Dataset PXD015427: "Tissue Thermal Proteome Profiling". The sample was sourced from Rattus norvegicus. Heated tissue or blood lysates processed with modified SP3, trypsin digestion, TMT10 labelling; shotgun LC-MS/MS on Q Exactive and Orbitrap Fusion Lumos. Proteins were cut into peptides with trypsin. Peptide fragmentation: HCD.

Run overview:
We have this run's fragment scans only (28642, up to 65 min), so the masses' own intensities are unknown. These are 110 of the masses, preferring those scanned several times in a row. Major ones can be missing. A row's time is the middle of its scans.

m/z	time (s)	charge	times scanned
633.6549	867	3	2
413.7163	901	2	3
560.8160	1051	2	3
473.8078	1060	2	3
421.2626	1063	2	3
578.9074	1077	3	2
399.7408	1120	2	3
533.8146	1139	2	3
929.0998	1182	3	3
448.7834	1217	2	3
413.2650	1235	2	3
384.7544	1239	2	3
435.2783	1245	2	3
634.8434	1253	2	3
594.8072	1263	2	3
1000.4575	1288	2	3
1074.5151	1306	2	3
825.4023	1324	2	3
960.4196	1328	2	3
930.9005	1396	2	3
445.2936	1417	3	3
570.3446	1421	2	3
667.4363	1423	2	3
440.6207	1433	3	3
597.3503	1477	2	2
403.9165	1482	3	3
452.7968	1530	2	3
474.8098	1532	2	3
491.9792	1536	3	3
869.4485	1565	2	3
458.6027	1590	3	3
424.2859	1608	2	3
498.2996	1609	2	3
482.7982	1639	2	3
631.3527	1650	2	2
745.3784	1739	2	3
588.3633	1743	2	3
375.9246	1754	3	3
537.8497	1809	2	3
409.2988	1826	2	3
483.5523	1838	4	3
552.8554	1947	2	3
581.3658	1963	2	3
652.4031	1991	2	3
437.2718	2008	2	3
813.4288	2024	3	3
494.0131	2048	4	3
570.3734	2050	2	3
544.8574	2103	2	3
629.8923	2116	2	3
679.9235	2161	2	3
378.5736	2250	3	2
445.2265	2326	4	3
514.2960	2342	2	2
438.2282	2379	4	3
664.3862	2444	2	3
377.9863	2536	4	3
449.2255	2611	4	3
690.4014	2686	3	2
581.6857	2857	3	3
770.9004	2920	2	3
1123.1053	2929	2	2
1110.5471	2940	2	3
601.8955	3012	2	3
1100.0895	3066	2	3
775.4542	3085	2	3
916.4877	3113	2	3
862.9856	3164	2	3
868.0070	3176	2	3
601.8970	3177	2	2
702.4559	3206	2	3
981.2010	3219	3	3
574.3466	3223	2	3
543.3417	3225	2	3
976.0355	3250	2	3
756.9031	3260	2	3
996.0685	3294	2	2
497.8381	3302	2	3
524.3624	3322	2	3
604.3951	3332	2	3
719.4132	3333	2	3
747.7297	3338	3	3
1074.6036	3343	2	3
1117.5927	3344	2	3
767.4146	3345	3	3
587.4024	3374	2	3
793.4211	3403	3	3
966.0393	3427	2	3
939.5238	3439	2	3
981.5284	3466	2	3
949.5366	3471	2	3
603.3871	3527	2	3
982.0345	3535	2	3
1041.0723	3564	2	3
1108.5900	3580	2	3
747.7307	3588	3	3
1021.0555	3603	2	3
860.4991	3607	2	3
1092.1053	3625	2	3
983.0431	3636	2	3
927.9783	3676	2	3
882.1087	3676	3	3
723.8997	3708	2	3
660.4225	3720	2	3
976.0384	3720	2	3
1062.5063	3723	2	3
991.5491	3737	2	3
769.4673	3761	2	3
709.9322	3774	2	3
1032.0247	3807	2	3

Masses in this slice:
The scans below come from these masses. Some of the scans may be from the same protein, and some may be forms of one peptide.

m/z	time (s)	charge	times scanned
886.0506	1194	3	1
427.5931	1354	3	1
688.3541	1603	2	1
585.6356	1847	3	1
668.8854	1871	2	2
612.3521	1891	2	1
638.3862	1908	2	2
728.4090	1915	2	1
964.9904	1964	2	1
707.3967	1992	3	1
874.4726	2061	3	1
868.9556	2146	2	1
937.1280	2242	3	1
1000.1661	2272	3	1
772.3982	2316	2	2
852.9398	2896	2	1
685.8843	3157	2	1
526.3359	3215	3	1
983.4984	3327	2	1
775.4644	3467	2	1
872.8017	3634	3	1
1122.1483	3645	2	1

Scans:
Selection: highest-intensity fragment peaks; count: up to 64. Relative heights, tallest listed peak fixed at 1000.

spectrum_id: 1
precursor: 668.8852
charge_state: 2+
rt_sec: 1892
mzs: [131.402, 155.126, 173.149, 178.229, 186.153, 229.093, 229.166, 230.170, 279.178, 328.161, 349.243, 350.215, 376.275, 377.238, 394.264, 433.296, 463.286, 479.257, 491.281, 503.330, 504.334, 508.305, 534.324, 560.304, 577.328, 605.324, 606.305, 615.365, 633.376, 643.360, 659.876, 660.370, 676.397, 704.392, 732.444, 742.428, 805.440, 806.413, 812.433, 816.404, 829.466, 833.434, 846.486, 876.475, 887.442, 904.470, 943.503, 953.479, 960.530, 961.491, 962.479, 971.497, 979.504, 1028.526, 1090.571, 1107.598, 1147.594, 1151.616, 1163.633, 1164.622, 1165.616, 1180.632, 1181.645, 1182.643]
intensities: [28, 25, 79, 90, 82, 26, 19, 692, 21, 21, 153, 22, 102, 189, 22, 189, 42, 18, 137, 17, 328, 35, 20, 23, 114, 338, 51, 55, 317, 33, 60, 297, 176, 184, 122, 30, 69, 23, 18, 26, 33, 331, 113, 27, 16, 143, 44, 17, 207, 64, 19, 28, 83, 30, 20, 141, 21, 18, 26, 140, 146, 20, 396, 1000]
Peptide: [TMT6plex]-FNNVEAGK[TMT6plex], probability 0.99
From: Hydroxymethylglutaryl-CoA synthase, mitochondrial (Hmgcs2, P22791)
Labelled peaks: whole tag 230.17; b3 605.32; b5 833.43; y3 504.33; y4 633.38; prec-17^2 660.37; y7 960.53; b1 377.24; y2 433.30; b4 704.39; a4 676.40; a1 349.24; b6 904.47; b2 491.28; y5 732.44; a3 577.33; y6 846.49; y1 376.28; a5 805.44; b7 961.49; prec-18^2 659.88; y4-18 615.37; y7-17 943.50; a2 463.29; y6-17 829.47; a6 876.48; int. NN 229.09; b5-17 816.40; int. NNV 328.16; b6-17 887.44

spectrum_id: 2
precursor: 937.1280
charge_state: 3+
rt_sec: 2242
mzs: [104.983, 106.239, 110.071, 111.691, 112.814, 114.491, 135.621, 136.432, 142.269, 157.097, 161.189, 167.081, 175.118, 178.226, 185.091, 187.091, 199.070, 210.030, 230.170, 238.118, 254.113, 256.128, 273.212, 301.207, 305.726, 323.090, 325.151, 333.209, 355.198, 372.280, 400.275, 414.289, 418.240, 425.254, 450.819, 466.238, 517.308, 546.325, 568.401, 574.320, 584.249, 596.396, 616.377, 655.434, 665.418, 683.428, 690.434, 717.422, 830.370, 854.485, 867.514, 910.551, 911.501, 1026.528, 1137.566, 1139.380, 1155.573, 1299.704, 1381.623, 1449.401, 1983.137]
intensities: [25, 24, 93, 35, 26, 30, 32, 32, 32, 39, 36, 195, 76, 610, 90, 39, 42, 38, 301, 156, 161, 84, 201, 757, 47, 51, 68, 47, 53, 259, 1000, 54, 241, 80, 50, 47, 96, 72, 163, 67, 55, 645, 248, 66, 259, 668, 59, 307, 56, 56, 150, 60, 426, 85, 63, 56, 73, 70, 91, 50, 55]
Peptide: [TMT6plex]-AVPVSPSAVEEDEDEDGHTVVATAR, probability 0.99
From: Tight junction protein ZO-1 (Tjp1, A0A0G2K2P5)
Labelled peaks: b2 400.28; b1 301.21; b5 683.43; b4 596.40; y9 911.50; y7 717.42; whole tag 230.17; a2 372.28; b5-18 665.42; y6 616.38; y4 418.24; a1 273.21; int. SP-18 167.08; a4 568.40; int. PSA-18 238.12; b7 867.51; y5 517.31; immonium H 110.07; y13-18 1381.62; int. SP 185.09; y10 1026.53; int. PSA 256.13; y1 175.12; y11 1155.57; a5 655.43; y11-18 1137.57; y8 854.49; int. PSAV 355.20; int. SP-28 157.10

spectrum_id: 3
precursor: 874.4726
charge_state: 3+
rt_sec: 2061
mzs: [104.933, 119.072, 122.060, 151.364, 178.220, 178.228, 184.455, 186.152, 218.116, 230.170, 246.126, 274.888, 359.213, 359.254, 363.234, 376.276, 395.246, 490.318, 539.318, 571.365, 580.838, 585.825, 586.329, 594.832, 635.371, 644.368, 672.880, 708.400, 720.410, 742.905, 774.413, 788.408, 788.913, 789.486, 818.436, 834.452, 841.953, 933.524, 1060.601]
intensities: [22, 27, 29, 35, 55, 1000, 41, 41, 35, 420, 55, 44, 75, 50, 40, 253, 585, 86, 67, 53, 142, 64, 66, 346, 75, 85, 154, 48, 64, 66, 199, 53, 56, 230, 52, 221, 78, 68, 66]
Peptide: [TMT6plex]-SK[TMT6plex]DPSSQVGAC[Carbamidomethyl]IVNTENK[TMT6plex], probability 0.90
From: Deoxycytidylate deaminase (Dctd, Q5M9G0)
Labelled peaks: b3^2 395.25; whole tag 230.17; b7^2 594.83; y1 376.28; b3 789.49; y5 834.45; b9^2 672.88; y2 490.32; b8^2 644.37; y6 933.52; b7-18^2+i 586.33; b6 1060.60; y4 720.41; b7-18^2 585.83; b11^2+i 788.91; b11^2 788.41; b10^2 708.40

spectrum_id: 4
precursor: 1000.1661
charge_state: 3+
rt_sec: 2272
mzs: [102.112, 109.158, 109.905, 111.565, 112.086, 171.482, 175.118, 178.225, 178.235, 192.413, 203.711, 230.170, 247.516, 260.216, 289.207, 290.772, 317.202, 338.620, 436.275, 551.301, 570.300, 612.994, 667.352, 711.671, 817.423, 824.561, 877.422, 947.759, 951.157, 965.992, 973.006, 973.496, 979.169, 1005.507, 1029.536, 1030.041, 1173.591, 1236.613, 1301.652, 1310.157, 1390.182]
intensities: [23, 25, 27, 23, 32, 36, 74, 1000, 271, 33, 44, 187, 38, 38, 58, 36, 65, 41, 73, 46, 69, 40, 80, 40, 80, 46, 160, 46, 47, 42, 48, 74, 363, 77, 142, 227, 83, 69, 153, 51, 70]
Peptide: [TMT6plex]-SFSM[Oxidation]QDLTTIRGDGAPAPSGPPPPGSGR, probability 0.90
From: Receptor expression-enhancing protein (Reep1, A0A8I6AG42)
Labelled peaks: y22^2+i 1030.04; whole tag 230.17; b6-64 877.42; y15 1301.65; y22^2 1029.54; y13 1173.59; y7 667.35; y11 1005.51; y1 175.12; a2 436.28; y6 570.30; b1 317.20; a1 289.21; y21^2 973.01; b3 551.30; immonium R-17 112.09

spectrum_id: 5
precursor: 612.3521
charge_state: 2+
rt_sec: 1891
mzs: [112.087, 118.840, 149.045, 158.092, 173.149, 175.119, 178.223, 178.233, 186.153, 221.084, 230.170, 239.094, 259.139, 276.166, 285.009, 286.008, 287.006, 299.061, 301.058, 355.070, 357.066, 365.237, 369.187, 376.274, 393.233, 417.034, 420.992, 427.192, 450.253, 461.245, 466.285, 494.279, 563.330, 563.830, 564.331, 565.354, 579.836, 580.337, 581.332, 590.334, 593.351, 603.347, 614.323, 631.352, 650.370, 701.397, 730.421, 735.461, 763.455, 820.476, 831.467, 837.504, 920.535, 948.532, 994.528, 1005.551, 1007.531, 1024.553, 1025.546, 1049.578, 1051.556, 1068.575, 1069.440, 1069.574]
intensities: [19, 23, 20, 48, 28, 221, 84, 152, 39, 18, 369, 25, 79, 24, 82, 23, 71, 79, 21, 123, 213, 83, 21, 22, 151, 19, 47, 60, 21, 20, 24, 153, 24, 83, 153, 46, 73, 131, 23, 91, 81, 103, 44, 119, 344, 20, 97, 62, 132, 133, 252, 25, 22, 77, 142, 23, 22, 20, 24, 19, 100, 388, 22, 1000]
Peptide: [TMT6plex]-YTVGLGQTR, probability 0.99
From: Hydroxymethylglutaryl-CoA synthase, mitochondrial (Hmgcs2, P22791)
Labelled peaks: whole tag 230.17; b4 650.37; y8 831.47; y1 175.12; b2 494.28; b1 393.23; b6 820.48; b5 763.46; y6 631.35; prec-18^2 603.35; y7 730.42; a1 365.24; b3 593.35; y2-17 259.14; b7 948.53; a5 735.46; y1-17 158.09; a3 565.35; y6-17 614.32; y2 276.17; a2 466.29; a7 920.54; y4 461.25; immonium R-17 112.09; b8 1049.58

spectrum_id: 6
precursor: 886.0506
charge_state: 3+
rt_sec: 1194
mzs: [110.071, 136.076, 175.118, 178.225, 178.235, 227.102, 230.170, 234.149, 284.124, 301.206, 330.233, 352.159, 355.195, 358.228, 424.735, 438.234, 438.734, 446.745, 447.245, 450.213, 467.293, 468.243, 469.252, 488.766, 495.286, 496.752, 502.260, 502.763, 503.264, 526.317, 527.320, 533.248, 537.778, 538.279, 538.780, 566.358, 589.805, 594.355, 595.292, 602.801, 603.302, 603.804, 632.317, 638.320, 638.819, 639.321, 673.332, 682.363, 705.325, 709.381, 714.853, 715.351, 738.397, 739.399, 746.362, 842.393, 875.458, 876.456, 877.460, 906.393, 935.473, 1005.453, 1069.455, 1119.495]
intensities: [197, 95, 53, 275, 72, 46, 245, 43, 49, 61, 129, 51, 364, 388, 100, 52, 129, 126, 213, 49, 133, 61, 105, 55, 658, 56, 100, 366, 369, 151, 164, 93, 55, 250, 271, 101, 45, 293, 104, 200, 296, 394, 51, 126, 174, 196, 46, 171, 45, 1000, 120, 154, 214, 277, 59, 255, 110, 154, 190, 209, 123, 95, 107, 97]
Peptide: [TMT6plex]-QHVDPEGTGGSDNYC[Carbamidomethyl]NVM[Oxidation]M[Oxidation]QR, probability 0.90
From: Ribonuclease 4 (Rnase4, O55004)
Labelled peaks: b4 709.38; b2 495.29; b1 358.23; b4^2 355.20; b3 594.36; whole tag 230.17; y7-64 906.39; immonium H 110.07; a2 467.29; a1 330.23; b6 935.47; y8-64 1069.46; b10-18^2 595.29; a3 566.36; immonium Y 136.08; y4-64 533.25; b6^2 468.24; y6-64 746.36; b7^2 496.75; y1 175.12; int. HVD 352.16; y5-64 632.32; y3 450.21; int. PEG 284.12; b12^2 705.33

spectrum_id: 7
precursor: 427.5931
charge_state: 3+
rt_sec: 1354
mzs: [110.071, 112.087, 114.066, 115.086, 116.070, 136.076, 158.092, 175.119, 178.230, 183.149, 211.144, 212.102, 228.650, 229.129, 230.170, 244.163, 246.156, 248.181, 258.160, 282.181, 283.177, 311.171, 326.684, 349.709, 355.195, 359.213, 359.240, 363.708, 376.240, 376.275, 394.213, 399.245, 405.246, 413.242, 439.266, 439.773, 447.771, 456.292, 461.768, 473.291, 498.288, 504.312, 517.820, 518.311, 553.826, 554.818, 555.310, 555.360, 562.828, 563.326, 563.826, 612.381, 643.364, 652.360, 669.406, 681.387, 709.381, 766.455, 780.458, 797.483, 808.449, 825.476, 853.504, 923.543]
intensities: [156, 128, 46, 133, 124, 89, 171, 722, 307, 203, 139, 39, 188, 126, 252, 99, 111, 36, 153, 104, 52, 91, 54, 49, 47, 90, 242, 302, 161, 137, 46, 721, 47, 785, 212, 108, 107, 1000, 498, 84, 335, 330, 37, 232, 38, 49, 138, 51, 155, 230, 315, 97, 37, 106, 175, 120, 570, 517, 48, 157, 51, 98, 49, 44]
Peptide: [TMT6plex]-ERPGGVPLAR, probability 0.99
From: separase (Espl1, D3ZDT7)
Labelled peaks: y4 456.29; b6^2 413.24; y1 175.12; b5-17 709.38; y8 766.46; b7^2 461.77; b2-17 498.29; b5^2 363.71; whole tag 230.17; y3 359.24; b8^2 518.31; y4-17 439.27; int. PL-28 183.15; y4^2 228.65; y7 669.41; y1-17 158.09; a6 797.48; b2^2 258.16; int. PL 211.14; immonium R-17 112.09; y2-17 229.13; y2 246.16; b4-17 652.36; int. PLA 282.18; b6 825.48; y6 612.38; int. PGGV 311.17; b1 359.21; b4-17^2 326.68; y5 555.36; b6-17 808.45; b5-17^2 355.20; int. PGG 212.10; b9^2 553.83

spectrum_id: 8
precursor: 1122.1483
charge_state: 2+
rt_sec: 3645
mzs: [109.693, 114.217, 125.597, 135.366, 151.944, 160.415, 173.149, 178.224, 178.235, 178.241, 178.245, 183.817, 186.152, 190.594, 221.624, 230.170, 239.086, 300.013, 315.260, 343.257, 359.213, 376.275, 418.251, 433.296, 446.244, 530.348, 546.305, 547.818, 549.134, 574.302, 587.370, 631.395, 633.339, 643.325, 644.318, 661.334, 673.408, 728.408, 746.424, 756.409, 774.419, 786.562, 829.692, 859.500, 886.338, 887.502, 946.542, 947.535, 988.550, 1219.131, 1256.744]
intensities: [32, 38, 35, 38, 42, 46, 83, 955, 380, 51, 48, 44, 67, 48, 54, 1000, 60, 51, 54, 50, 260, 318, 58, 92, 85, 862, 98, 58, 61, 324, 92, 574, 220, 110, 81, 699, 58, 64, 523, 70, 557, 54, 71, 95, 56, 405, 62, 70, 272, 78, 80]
Peptide: [TMT6plex]-ESQSILTPLVSLDTPGK[TMT6plex], probability 0.99
From: Glyoxalase domain-containing protein 4 (Glod4, Q5I0D1)
Labelled peaks: whole tag 230.17; y3 530.35; b4 661.33; y4 631.40; b5 774.42; y5 746.42; b6 887.50; b3 574.30; y1 376.28; b7 988.55; b1 359.21; a4 633.34; b4-18 643.33; a3 546.31; y6 859.50; y2 433.30; b2 446.24; b5-18 756.41; y5-18 728.41; y7 946.54; a2 418.25

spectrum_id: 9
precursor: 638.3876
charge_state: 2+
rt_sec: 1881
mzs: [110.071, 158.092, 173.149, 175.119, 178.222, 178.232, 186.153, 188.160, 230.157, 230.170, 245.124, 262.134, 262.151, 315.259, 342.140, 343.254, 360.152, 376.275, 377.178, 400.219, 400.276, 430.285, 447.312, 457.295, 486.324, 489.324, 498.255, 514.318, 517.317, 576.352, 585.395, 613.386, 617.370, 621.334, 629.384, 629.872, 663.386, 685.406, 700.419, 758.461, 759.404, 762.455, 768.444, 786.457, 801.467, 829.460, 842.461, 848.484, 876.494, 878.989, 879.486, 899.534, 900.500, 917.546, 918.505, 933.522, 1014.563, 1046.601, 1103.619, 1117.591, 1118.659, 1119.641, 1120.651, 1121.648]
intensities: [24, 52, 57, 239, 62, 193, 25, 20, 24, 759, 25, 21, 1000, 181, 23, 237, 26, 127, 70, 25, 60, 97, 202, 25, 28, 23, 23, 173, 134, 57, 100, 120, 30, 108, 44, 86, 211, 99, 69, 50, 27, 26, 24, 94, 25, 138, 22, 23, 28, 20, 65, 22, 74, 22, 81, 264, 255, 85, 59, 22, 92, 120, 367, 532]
Peptide: [TMT6plex]-LGNVSEAK[TMT6plex], probability 0.99
From: separase (Espl1, D3ZDT7)
Labelled peaks: whole tag 230.17; y7 933.52; b1 343.25; y4 663.39; y2 447.31; a1 315.26; b3 514.32; b6 829.46; y1 376.28; b4 613.39; a4 585.40; y2-17 430.29; prec-17^2 629.87; b7 900.50; b5 700.42; b2 400.28; y3 576.35; prec-18^2 629.38; a3 486.32; y6 876.49; y5 762.46; a6 801.47

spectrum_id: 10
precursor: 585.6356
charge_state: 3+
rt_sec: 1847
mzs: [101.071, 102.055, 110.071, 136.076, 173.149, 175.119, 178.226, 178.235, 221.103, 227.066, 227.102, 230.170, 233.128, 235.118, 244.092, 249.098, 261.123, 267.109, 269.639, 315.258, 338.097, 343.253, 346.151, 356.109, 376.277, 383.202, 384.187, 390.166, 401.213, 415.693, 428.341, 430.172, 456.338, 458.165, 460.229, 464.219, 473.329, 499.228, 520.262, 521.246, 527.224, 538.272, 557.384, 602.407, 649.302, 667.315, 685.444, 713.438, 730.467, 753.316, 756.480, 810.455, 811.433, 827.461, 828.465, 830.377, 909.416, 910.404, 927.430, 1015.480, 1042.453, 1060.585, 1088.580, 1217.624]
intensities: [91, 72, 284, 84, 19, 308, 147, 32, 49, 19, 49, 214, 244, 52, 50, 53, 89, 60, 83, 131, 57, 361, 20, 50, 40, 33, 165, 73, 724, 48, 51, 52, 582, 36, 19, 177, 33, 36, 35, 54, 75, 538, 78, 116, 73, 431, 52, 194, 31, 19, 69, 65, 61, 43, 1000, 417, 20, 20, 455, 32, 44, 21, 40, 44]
Peptide: [TMT6plex]-LIEQDPYEHPER, probability 0.99
From: Tyrosine-protein phosphatase non-receptor type 23 (Ptpn23, O88902)
Labelled peaks: b5 828.47; y3 401.21; b2 456.34; y4 538.27; y7 927.43; y5 667.32; y6 830.38; b1 343.25; y1 175.12; immonium H 110.07; int. PY-28 233.13; whole tag 230.17; b4 713.44; y7^2 464.22; y3-17 384.19; a1 315.26; immonium Q 101.07; int. PY 261.12; immonium Y 136.08; y4^2 269.64; a3 557.38; int. PYEH 527.22; int. PYE 390.17; y5-18 649.30; immonium E 102.06; b5-18 810.46; b5-17 811.43; int. EH 267.11; y4-17 521.25; int. EH-18 249.10; int. HP 235.12; int. YEH 430.17; a4 685.44; a2 428.34; int. QD 244.09; int. PE 227.10; y6^2 415.69; y8 1042.45; b8 1217.62; b7 1088.58; y4-18 520.26; y3-18 383.20; a7 1060.59; y7-18 909.42; y7-17 910.40; int. PYEHPE 753.32

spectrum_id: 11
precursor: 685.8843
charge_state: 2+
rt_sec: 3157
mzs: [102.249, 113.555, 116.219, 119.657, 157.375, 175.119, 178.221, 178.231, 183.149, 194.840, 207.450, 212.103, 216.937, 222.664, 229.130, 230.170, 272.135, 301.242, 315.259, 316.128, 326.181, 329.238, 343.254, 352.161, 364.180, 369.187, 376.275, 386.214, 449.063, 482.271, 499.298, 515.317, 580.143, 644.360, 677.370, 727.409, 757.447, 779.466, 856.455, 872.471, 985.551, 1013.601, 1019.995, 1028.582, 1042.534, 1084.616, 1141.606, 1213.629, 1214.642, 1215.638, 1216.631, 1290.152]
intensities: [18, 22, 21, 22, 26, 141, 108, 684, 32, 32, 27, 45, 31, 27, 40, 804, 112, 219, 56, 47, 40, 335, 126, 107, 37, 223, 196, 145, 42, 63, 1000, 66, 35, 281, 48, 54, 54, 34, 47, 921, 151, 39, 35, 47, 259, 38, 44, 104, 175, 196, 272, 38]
Peptide: [TMT6plex]-VWELDLPNR, probability 0.99
From: Cilia- and flagella-associated protein 52 (Cfap52, A6HFJ5)
Labelled peaks: y4 499.30; b5 872.47; whole tag 230.17; b1 329.24; b3 644.36; y8 1042.53; y3-17 369.19; a1 301.24; b6 985.55; y3 386.21; y1 175.12; y2-17 272.14; b2 515.32; y4-17 482.27; b4 757.45; y6 727.41; prec-17^2 677.37; int. WE 316.13; y7 856.46; int. PN 212.10

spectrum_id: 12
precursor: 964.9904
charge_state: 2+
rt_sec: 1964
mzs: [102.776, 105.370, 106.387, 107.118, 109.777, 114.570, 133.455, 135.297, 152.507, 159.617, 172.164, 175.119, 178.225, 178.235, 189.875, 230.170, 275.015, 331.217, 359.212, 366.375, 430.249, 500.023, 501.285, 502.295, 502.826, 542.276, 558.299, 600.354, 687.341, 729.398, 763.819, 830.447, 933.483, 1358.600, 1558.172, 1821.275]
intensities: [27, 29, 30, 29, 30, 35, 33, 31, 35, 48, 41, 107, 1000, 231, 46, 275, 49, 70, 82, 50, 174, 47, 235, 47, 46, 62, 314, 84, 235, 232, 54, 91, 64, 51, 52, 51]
Peptide: [TMT6plex]-EAAVETLSPDEPATNR, probability 0.99
From: Tumor suppressor candidate 1 (Tusc1, A0A8I5ZZN7)
Labelled peaks: y5 558.30; whole tag 230.17; y6 687.34; b3 501.29; b5 729.40; b2 430.25; y1 175.12; b6 830.45; b4 600.35; b1 359.21; a1 331.22

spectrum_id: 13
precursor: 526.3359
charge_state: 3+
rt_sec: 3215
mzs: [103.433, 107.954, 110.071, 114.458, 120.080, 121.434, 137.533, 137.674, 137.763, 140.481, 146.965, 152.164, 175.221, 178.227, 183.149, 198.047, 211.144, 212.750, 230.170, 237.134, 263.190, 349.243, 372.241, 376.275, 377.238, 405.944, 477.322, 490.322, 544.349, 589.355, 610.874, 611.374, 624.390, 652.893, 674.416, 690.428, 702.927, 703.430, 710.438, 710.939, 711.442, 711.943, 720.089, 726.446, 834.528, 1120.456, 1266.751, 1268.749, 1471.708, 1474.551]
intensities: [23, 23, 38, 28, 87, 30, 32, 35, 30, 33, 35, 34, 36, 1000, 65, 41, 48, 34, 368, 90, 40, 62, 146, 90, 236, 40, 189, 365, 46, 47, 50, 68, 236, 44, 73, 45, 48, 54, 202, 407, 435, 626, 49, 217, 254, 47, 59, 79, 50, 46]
Peptide: [TMT6plex]-FLPRPLFTK[TMT6plex], probability 0.99
From: Glutathione S-transferase Mu 7 (Gstm7, P08009)
Labelled peaks: whole tag 230.17; b2 490.32; y5 834.53; y3 624.39; b1 377.24; b4-17 726.45; y2 477.32; b4^2 372.24; y1 376.28; immonium F 120.08; a1 349.24; y7^2 544.35

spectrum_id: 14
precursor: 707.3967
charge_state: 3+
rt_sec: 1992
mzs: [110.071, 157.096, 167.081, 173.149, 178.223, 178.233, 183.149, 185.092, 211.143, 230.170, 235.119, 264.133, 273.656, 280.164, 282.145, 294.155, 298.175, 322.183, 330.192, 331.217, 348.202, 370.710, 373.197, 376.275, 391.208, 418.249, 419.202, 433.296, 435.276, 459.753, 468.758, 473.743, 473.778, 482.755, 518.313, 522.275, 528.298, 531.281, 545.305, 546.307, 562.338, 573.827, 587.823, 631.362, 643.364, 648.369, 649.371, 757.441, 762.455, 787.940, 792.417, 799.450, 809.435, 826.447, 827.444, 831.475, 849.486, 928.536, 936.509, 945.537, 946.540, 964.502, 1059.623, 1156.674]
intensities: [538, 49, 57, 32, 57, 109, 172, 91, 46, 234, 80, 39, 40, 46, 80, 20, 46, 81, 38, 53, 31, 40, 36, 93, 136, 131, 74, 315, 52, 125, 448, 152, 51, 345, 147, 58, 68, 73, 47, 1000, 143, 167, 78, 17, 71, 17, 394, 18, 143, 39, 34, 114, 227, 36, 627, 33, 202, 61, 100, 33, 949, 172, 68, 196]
Peptide: [TMT6plex]-TSQPPSHPLPSLSEGK[TMT6plex], probability 0.99
From: RCG52781, isoform CRA_a (Tex55, A6IR53)
Labelled peaks: b3 546.31; y7 946.54; b6 827.44; immonium H 110.07; y4 649.37; b7^2 482.76; y2 433.30; whole tag 230.17; b6-18 809.44; y6 849.49; y9 1156.67; b7 964.50; int. PL-28 183.15; a3 518.31; y3 562.34; y5 762.46; b2 418.25; a6 799.45; a7 936.51; y1 376.28; int. PS 185.09; int. PPS 282.15; int. HP 235.12; b9^2 587.82; int. PPSH 419.20; b8^2 531.28; b4 643.36; b3-18 528.30; y8 1059.62; y7-18 928.54; b8-18^2 522.28; int. PS-18 167.08; b1 331.22; int. PS-28 157.10; int. LPS-18 280.16; int. PL 211.14; int. LPS 298.18; int. PPS-18 264.13; y13^2 787.94; y6-18 831.48; int. HPL 348.20; y4-18 631.36

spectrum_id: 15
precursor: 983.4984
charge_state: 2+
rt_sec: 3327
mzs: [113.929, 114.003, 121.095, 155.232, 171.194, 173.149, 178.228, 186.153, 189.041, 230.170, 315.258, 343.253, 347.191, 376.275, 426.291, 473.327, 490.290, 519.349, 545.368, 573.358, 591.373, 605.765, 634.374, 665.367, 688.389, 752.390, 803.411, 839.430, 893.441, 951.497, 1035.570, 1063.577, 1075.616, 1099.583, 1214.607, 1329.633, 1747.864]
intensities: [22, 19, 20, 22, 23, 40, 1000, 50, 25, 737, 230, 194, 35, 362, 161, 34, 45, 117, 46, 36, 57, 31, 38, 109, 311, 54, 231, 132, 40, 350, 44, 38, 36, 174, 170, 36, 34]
Peptide: [TMT6plex]-LM[Oxidation]FN[Deamidated]DFLSSSSDK[TMT6plex], probability 0.98
From: Hydroxymethylglutaryl-CoA synthase, mitochondrial (Hmgcs2, P22791)
Labelled peaks: whole tag 230.17; y1 376.28; prec-64^2 951.50; b4-64 688.39; b5-64 803.41; a1 315.26; b1 343.25; y8 1099.58; b8 1214.61; b2-64 426.29; y6 839.43; y4 665.37; b4 752.39; b2 490.29; y10 1329.63; b3-64 573.36

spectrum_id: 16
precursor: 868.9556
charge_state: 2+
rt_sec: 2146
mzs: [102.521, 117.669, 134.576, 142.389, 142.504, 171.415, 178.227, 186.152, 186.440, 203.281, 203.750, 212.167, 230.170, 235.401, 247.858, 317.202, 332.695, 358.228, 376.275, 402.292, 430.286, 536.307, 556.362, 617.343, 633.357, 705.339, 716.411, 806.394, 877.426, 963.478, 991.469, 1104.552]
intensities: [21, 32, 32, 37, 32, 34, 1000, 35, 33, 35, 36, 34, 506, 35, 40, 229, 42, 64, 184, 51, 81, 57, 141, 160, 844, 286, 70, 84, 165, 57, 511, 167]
Peptide: [TMT6plex]-SIC[Carbamidomethyl]DTANIPC[Carbamidomethyl]K[TMT6plex], probability 0.99
From: Ribonuclease 4 (Rnase4, O55004)
Labelled peaks: y3 633.36; b7 991.47; whole tag 230.17; b4 705.34; b1 317.20; y1 376.28; b8 1104.55; b6 877.43; b5 806.39; b2 430.29; y2 536.31; a7 963.48; a2 402.29

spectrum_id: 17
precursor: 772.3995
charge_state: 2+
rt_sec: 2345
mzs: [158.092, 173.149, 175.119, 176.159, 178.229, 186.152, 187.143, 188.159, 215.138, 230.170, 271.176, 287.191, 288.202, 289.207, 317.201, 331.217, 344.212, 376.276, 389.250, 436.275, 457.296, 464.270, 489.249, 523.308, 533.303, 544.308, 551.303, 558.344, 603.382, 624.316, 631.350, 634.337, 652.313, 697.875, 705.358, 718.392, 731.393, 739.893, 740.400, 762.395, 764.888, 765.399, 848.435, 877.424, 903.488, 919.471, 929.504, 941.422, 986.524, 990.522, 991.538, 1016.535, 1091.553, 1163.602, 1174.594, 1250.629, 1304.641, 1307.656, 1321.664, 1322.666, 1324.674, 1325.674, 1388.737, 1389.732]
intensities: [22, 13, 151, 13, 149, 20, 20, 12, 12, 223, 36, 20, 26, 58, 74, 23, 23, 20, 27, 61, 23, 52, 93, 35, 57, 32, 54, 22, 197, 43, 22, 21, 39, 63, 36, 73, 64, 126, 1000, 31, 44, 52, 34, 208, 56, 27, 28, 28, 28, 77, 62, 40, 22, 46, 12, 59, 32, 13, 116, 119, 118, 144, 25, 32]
Relative to scan 4, this peptide measures about 1454.69 Da lighter. Shared peaks include that scan's b1, b3 and y1.
Peptide: [TMT6plex]-SFSM[Oxidation]QDLTTIR, probability 0.99
From: Receptor expression-enhancing protein (Reep1, A0A8I6AG42)
Labelled peaks: prec-64^2 740.40; whole tag 230.17; b6-64 877.42; y5 603.38; y1 175.12; b1 317.20; a2 436.28; a1 289.21; b3 551.30; b2 464.27; y10-64 1163.60; y9-64 1016.54; y2-17 271.18; a3 523.31; b5-64 762.40; b6 941.42; y8-64 929.50; y3 389.25; y2 288.20; b8-64 1091.55; y1-17 158.09; b4-64 634.34

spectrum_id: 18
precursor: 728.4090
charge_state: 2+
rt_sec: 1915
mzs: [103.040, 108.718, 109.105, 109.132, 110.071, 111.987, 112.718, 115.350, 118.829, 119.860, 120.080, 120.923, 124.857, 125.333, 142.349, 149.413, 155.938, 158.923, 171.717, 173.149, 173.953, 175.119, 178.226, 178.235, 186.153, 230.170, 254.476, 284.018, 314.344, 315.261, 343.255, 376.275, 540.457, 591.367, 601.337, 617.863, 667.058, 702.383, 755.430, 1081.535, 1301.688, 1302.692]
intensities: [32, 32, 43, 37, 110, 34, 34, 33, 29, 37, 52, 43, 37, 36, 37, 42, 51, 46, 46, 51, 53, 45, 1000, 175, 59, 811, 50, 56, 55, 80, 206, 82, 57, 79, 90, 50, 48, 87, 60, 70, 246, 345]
Peptide: [TMT6plex]-LEETYTNK[TMT6plex], probability 0.60
From: Hydroxymethylglutaryl-CoA synthase, mitochondrial (Hmgcs2, P22791), if the peptide is right
Labelled peaks: whole tag 230.17; b1 343.26; b3 601.34; b4 702.38; y1 376.28; a1 315.26; y3 591.37

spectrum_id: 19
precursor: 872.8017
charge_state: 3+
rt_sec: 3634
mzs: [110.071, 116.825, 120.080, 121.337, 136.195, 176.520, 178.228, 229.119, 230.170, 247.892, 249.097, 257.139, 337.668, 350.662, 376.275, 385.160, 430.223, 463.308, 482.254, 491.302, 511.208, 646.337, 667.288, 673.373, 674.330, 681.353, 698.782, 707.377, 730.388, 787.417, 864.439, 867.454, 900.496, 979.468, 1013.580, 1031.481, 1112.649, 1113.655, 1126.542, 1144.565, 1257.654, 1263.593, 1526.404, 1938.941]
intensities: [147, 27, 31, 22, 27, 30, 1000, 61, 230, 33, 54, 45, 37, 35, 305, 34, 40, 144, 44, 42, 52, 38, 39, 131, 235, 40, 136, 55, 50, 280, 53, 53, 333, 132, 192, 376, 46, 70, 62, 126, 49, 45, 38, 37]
Peptide: [TMT6plex]-SNNEIILVLQHFDNC[Carbamidomethyl]VDK[TMT6plex], probability 0.99
From: Spermatogenesis associated, serine-rich 2 (Spats2, A0A8I6ANK6)
Labelled peaks: b6 900.50; y1 376.28; b5 787.42; b4 674.33; whole tag 230.17; b7 1013.58; immonium H 110.07; y6 979.47; y7 1126.54; y5 864.44; b8 1112.65; y8 1263.59; y2 491.30; a4 646.34; immonium F 120.08
Another precursor seems to contribute: [TMT6plex]-AGDTVGEGDLLVELE (2+, m/z 873.46): b5 673.37; b6 730.39; b9 1031.48; b10 1144.57; b11 1257.65

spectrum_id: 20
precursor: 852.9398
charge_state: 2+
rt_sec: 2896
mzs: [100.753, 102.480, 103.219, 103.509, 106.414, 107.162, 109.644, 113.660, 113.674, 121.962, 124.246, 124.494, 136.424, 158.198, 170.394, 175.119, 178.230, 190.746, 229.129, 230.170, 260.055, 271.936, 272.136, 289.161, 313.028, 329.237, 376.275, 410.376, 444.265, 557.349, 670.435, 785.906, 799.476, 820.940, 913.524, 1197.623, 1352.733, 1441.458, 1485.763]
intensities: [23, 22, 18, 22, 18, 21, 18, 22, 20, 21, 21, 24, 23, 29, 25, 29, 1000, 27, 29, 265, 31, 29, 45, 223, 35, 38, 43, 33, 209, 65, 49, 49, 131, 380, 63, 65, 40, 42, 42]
Peptide: [TMT6plex]-VDILENQLM[Oxidation]DNR, probability 0.99
From: Glutathione S-transferase Mu 7 (Gstm7, P08009)
Labelled peaks: prec-64^2 820.94; whole tag 230.17; y2 289.16; b2 444.27; b5 799.48; y10-64 1197.62; b3 557.35; b6 913.52; b4 670.44; y2-17 272.14; b10-64 1352.73; b1 329.24; y1 175.12

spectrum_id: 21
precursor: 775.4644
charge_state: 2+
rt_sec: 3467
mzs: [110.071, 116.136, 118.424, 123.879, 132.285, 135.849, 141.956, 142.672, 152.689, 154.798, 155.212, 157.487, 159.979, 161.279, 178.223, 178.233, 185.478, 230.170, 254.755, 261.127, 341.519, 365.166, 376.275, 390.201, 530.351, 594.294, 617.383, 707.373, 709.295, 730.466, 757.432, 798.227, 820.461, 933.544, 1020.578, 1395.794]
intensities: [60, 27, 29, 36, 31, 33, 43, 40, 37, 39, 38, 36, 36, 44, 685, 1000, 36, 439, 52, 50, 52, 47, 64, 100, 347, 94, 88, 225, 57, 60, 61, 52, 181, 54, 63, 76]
Peptide: [TMT6plex]-C[Carbamidomethyl]FGLLLSPGK[TMT6plex], probability 0.99
From: RAB GTPase activating protein 1 (Rabgap1, D3ZX42)
Labelled peaks: whole tag 230.17; y3 530.35; b4 707.37; b5 820.46; b1 390.20; b3 594.29; y4 617.38; y1 376.28; b7 1020.58; y5 730.47; b6 933.54

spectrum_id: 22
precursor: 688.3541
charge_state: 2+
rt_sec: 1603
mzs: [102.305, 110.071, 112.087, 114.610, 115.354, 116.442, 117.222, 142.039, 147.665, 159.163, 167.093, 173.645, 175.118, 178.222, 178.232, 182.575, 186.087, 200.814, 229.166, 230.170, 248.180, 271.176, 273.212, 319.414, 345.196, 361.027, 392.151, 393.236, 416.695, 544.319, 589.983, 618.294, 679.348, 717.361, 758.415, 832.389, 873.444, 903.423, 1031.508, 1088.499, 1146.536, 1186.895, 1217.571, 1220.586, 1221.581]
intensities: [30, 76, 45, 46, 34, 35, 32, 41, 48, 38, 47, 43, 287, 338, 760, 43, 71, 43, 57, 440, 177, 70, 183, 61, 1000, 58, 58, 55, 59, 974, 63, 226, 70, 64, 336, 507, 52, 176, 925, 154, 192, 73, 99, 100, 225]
Peptide: [TMT6plex]-N[Deamidated]GTDVDAANLR, probability 0.99
From: Caspase-3 (Casp3, P55213)
Labelled peaks: b1 345.20; y5 544.32; y10 1031.51; b6 832.39; whole tag 230.17; y7 758.42; y1 175.12; b4 618.29; b7 903.42; b9 1088.50; int. AN 186.09; prec-18^2 679.35; y2-17 271.18; b5 717.36; y8 873.44; immonium R-17 112.09

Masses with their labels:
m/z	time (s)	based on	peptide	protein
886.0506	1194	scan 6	[TMT6plex]-QHVDPEGTGGSDNYC[Carbamidomethyl]NVM[Oxidation]M[Oxidation]QR	Rnase4
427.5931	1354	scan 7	[TMT6plex]-ERPGGVPLAR	Espl1
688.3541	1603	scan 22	[TMT6plex]-N[Deamidated]GTDVDAANLR	Casp3
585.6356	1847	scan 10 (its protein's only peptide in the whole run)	[TMT6plex]-LIEQDPYEHPER	Ptpn23 (rests on one peptide)
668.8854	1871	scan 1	[TMT6plex]-FNNVEAGK[TMT6plex]	Hmgcs2
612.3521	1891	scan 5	[TMT6plex]-YTVGLGQTR	Hmgcs2
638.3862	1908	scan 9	[TMT6plex]-LGNVSEAK[TMT6plex]	Espl1
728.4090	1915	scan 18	[TMT6plex]-LEETYTNK[TMT6plex] (uncertain)	Hmgcs2, if the peptide is right
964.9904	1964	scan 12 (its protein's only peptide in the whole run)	[TMT6plex]-EAAVETLSPDEPATNR	Tusc1 (rests on one peptide)
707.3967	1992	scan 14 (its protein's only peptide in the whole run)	[TMT6plex]-TSQPPSHPLPSLSEGK[TMT6plex]	Tex55 (rests on one peptide)
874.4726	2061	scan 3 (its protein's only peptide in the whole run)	[TMT6plex]-SK[TMT6plex]DPSSQVGAC[Carbamidomethyl]IVNTENK[TMT6plex]	Dctd (rests on one peptide)
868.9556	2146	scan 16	[TMT6plex]-SIC[Carbamidomethyl]DTANIPC[Carbamidomethyl]K[TMT6plex]	Rnase4
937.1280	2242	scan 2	[TMT6plex]-AVPVSPSAVEEDEDEDGHTVVATAR	Tjp1
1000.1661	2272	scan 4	[TMT6plex]-SFSM[Oxidation]QDLTTIRGDGAPAPSGPPPPGSGR	Reep1
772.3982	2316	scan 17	[TMT6plex]-SFSM[Oxidation]QDLTTIR	Reep1
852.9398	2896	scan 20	[TMT6plex]-VDILENQLM[Oxidation]DNR	Gstm7
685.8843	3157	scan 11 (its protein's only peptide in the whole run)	[TMT6plex]-VWELDLPNR	Cfap52 (rests on one peptide)
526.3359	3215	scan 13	[TMT6plex]-FLPRPLFTK[TMT6plex]	Gstm7
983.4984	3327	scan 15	[TMT6plex]-LM[Oxidation]FN[Deamidated]DFLSSSSDK[TMT6plex]	Hmgcs2
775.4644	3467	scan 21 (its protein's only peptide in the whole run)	[TMT6plex]-C[Carbamidomethyl]FGLLLSPGK[TMT6plex]	Rabgap1 (rests on one peptide)
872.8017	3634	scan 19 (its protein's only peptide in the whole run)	[TMT6plex]-SNNEIILVLQHFDNC[Carbamidomethyl]VDK[TMT6plex]	Spats2 (rests on one peptide)
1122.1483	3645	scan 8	[TMT6plex]-ESQSILTPLVSLDTPGK[TMT6plex]	Glod4

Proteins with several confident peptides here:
- Scans 1, 5 and 15: 3 peptides of Hydroxymethylglutaryl-CoA synthase, mitochondrial (Hmgcs2, P22791). These scans cover residues 76-92 and 315-327 of its 508 residues. Scan 18 may belong here too.
- Scans 4 and 17: 2 peptides of Receptor expression-enhancing protein (Reep1, A0A8I6AG42). These scans cover residues 200-227 of its 334 residues.
- Scans 6 and 16: 2 peptides of Ribonuclease 4 (Rnase4, O55004). These scans cover residues 39-59 and 83-93 of its 147 residues.
- Scans 7 and 9: 2 peptides of separase (Espl1, D3ZDT7). These scans cover residues 996-1003 and 1650-1659 of its 2109 residues.
- Scans 13 and 20: 2 peptides of Glutathione S-transferase Mu 7 (Gstm7, P08009). These scans cover residues 97-108 and 203-211 of its 218 residues.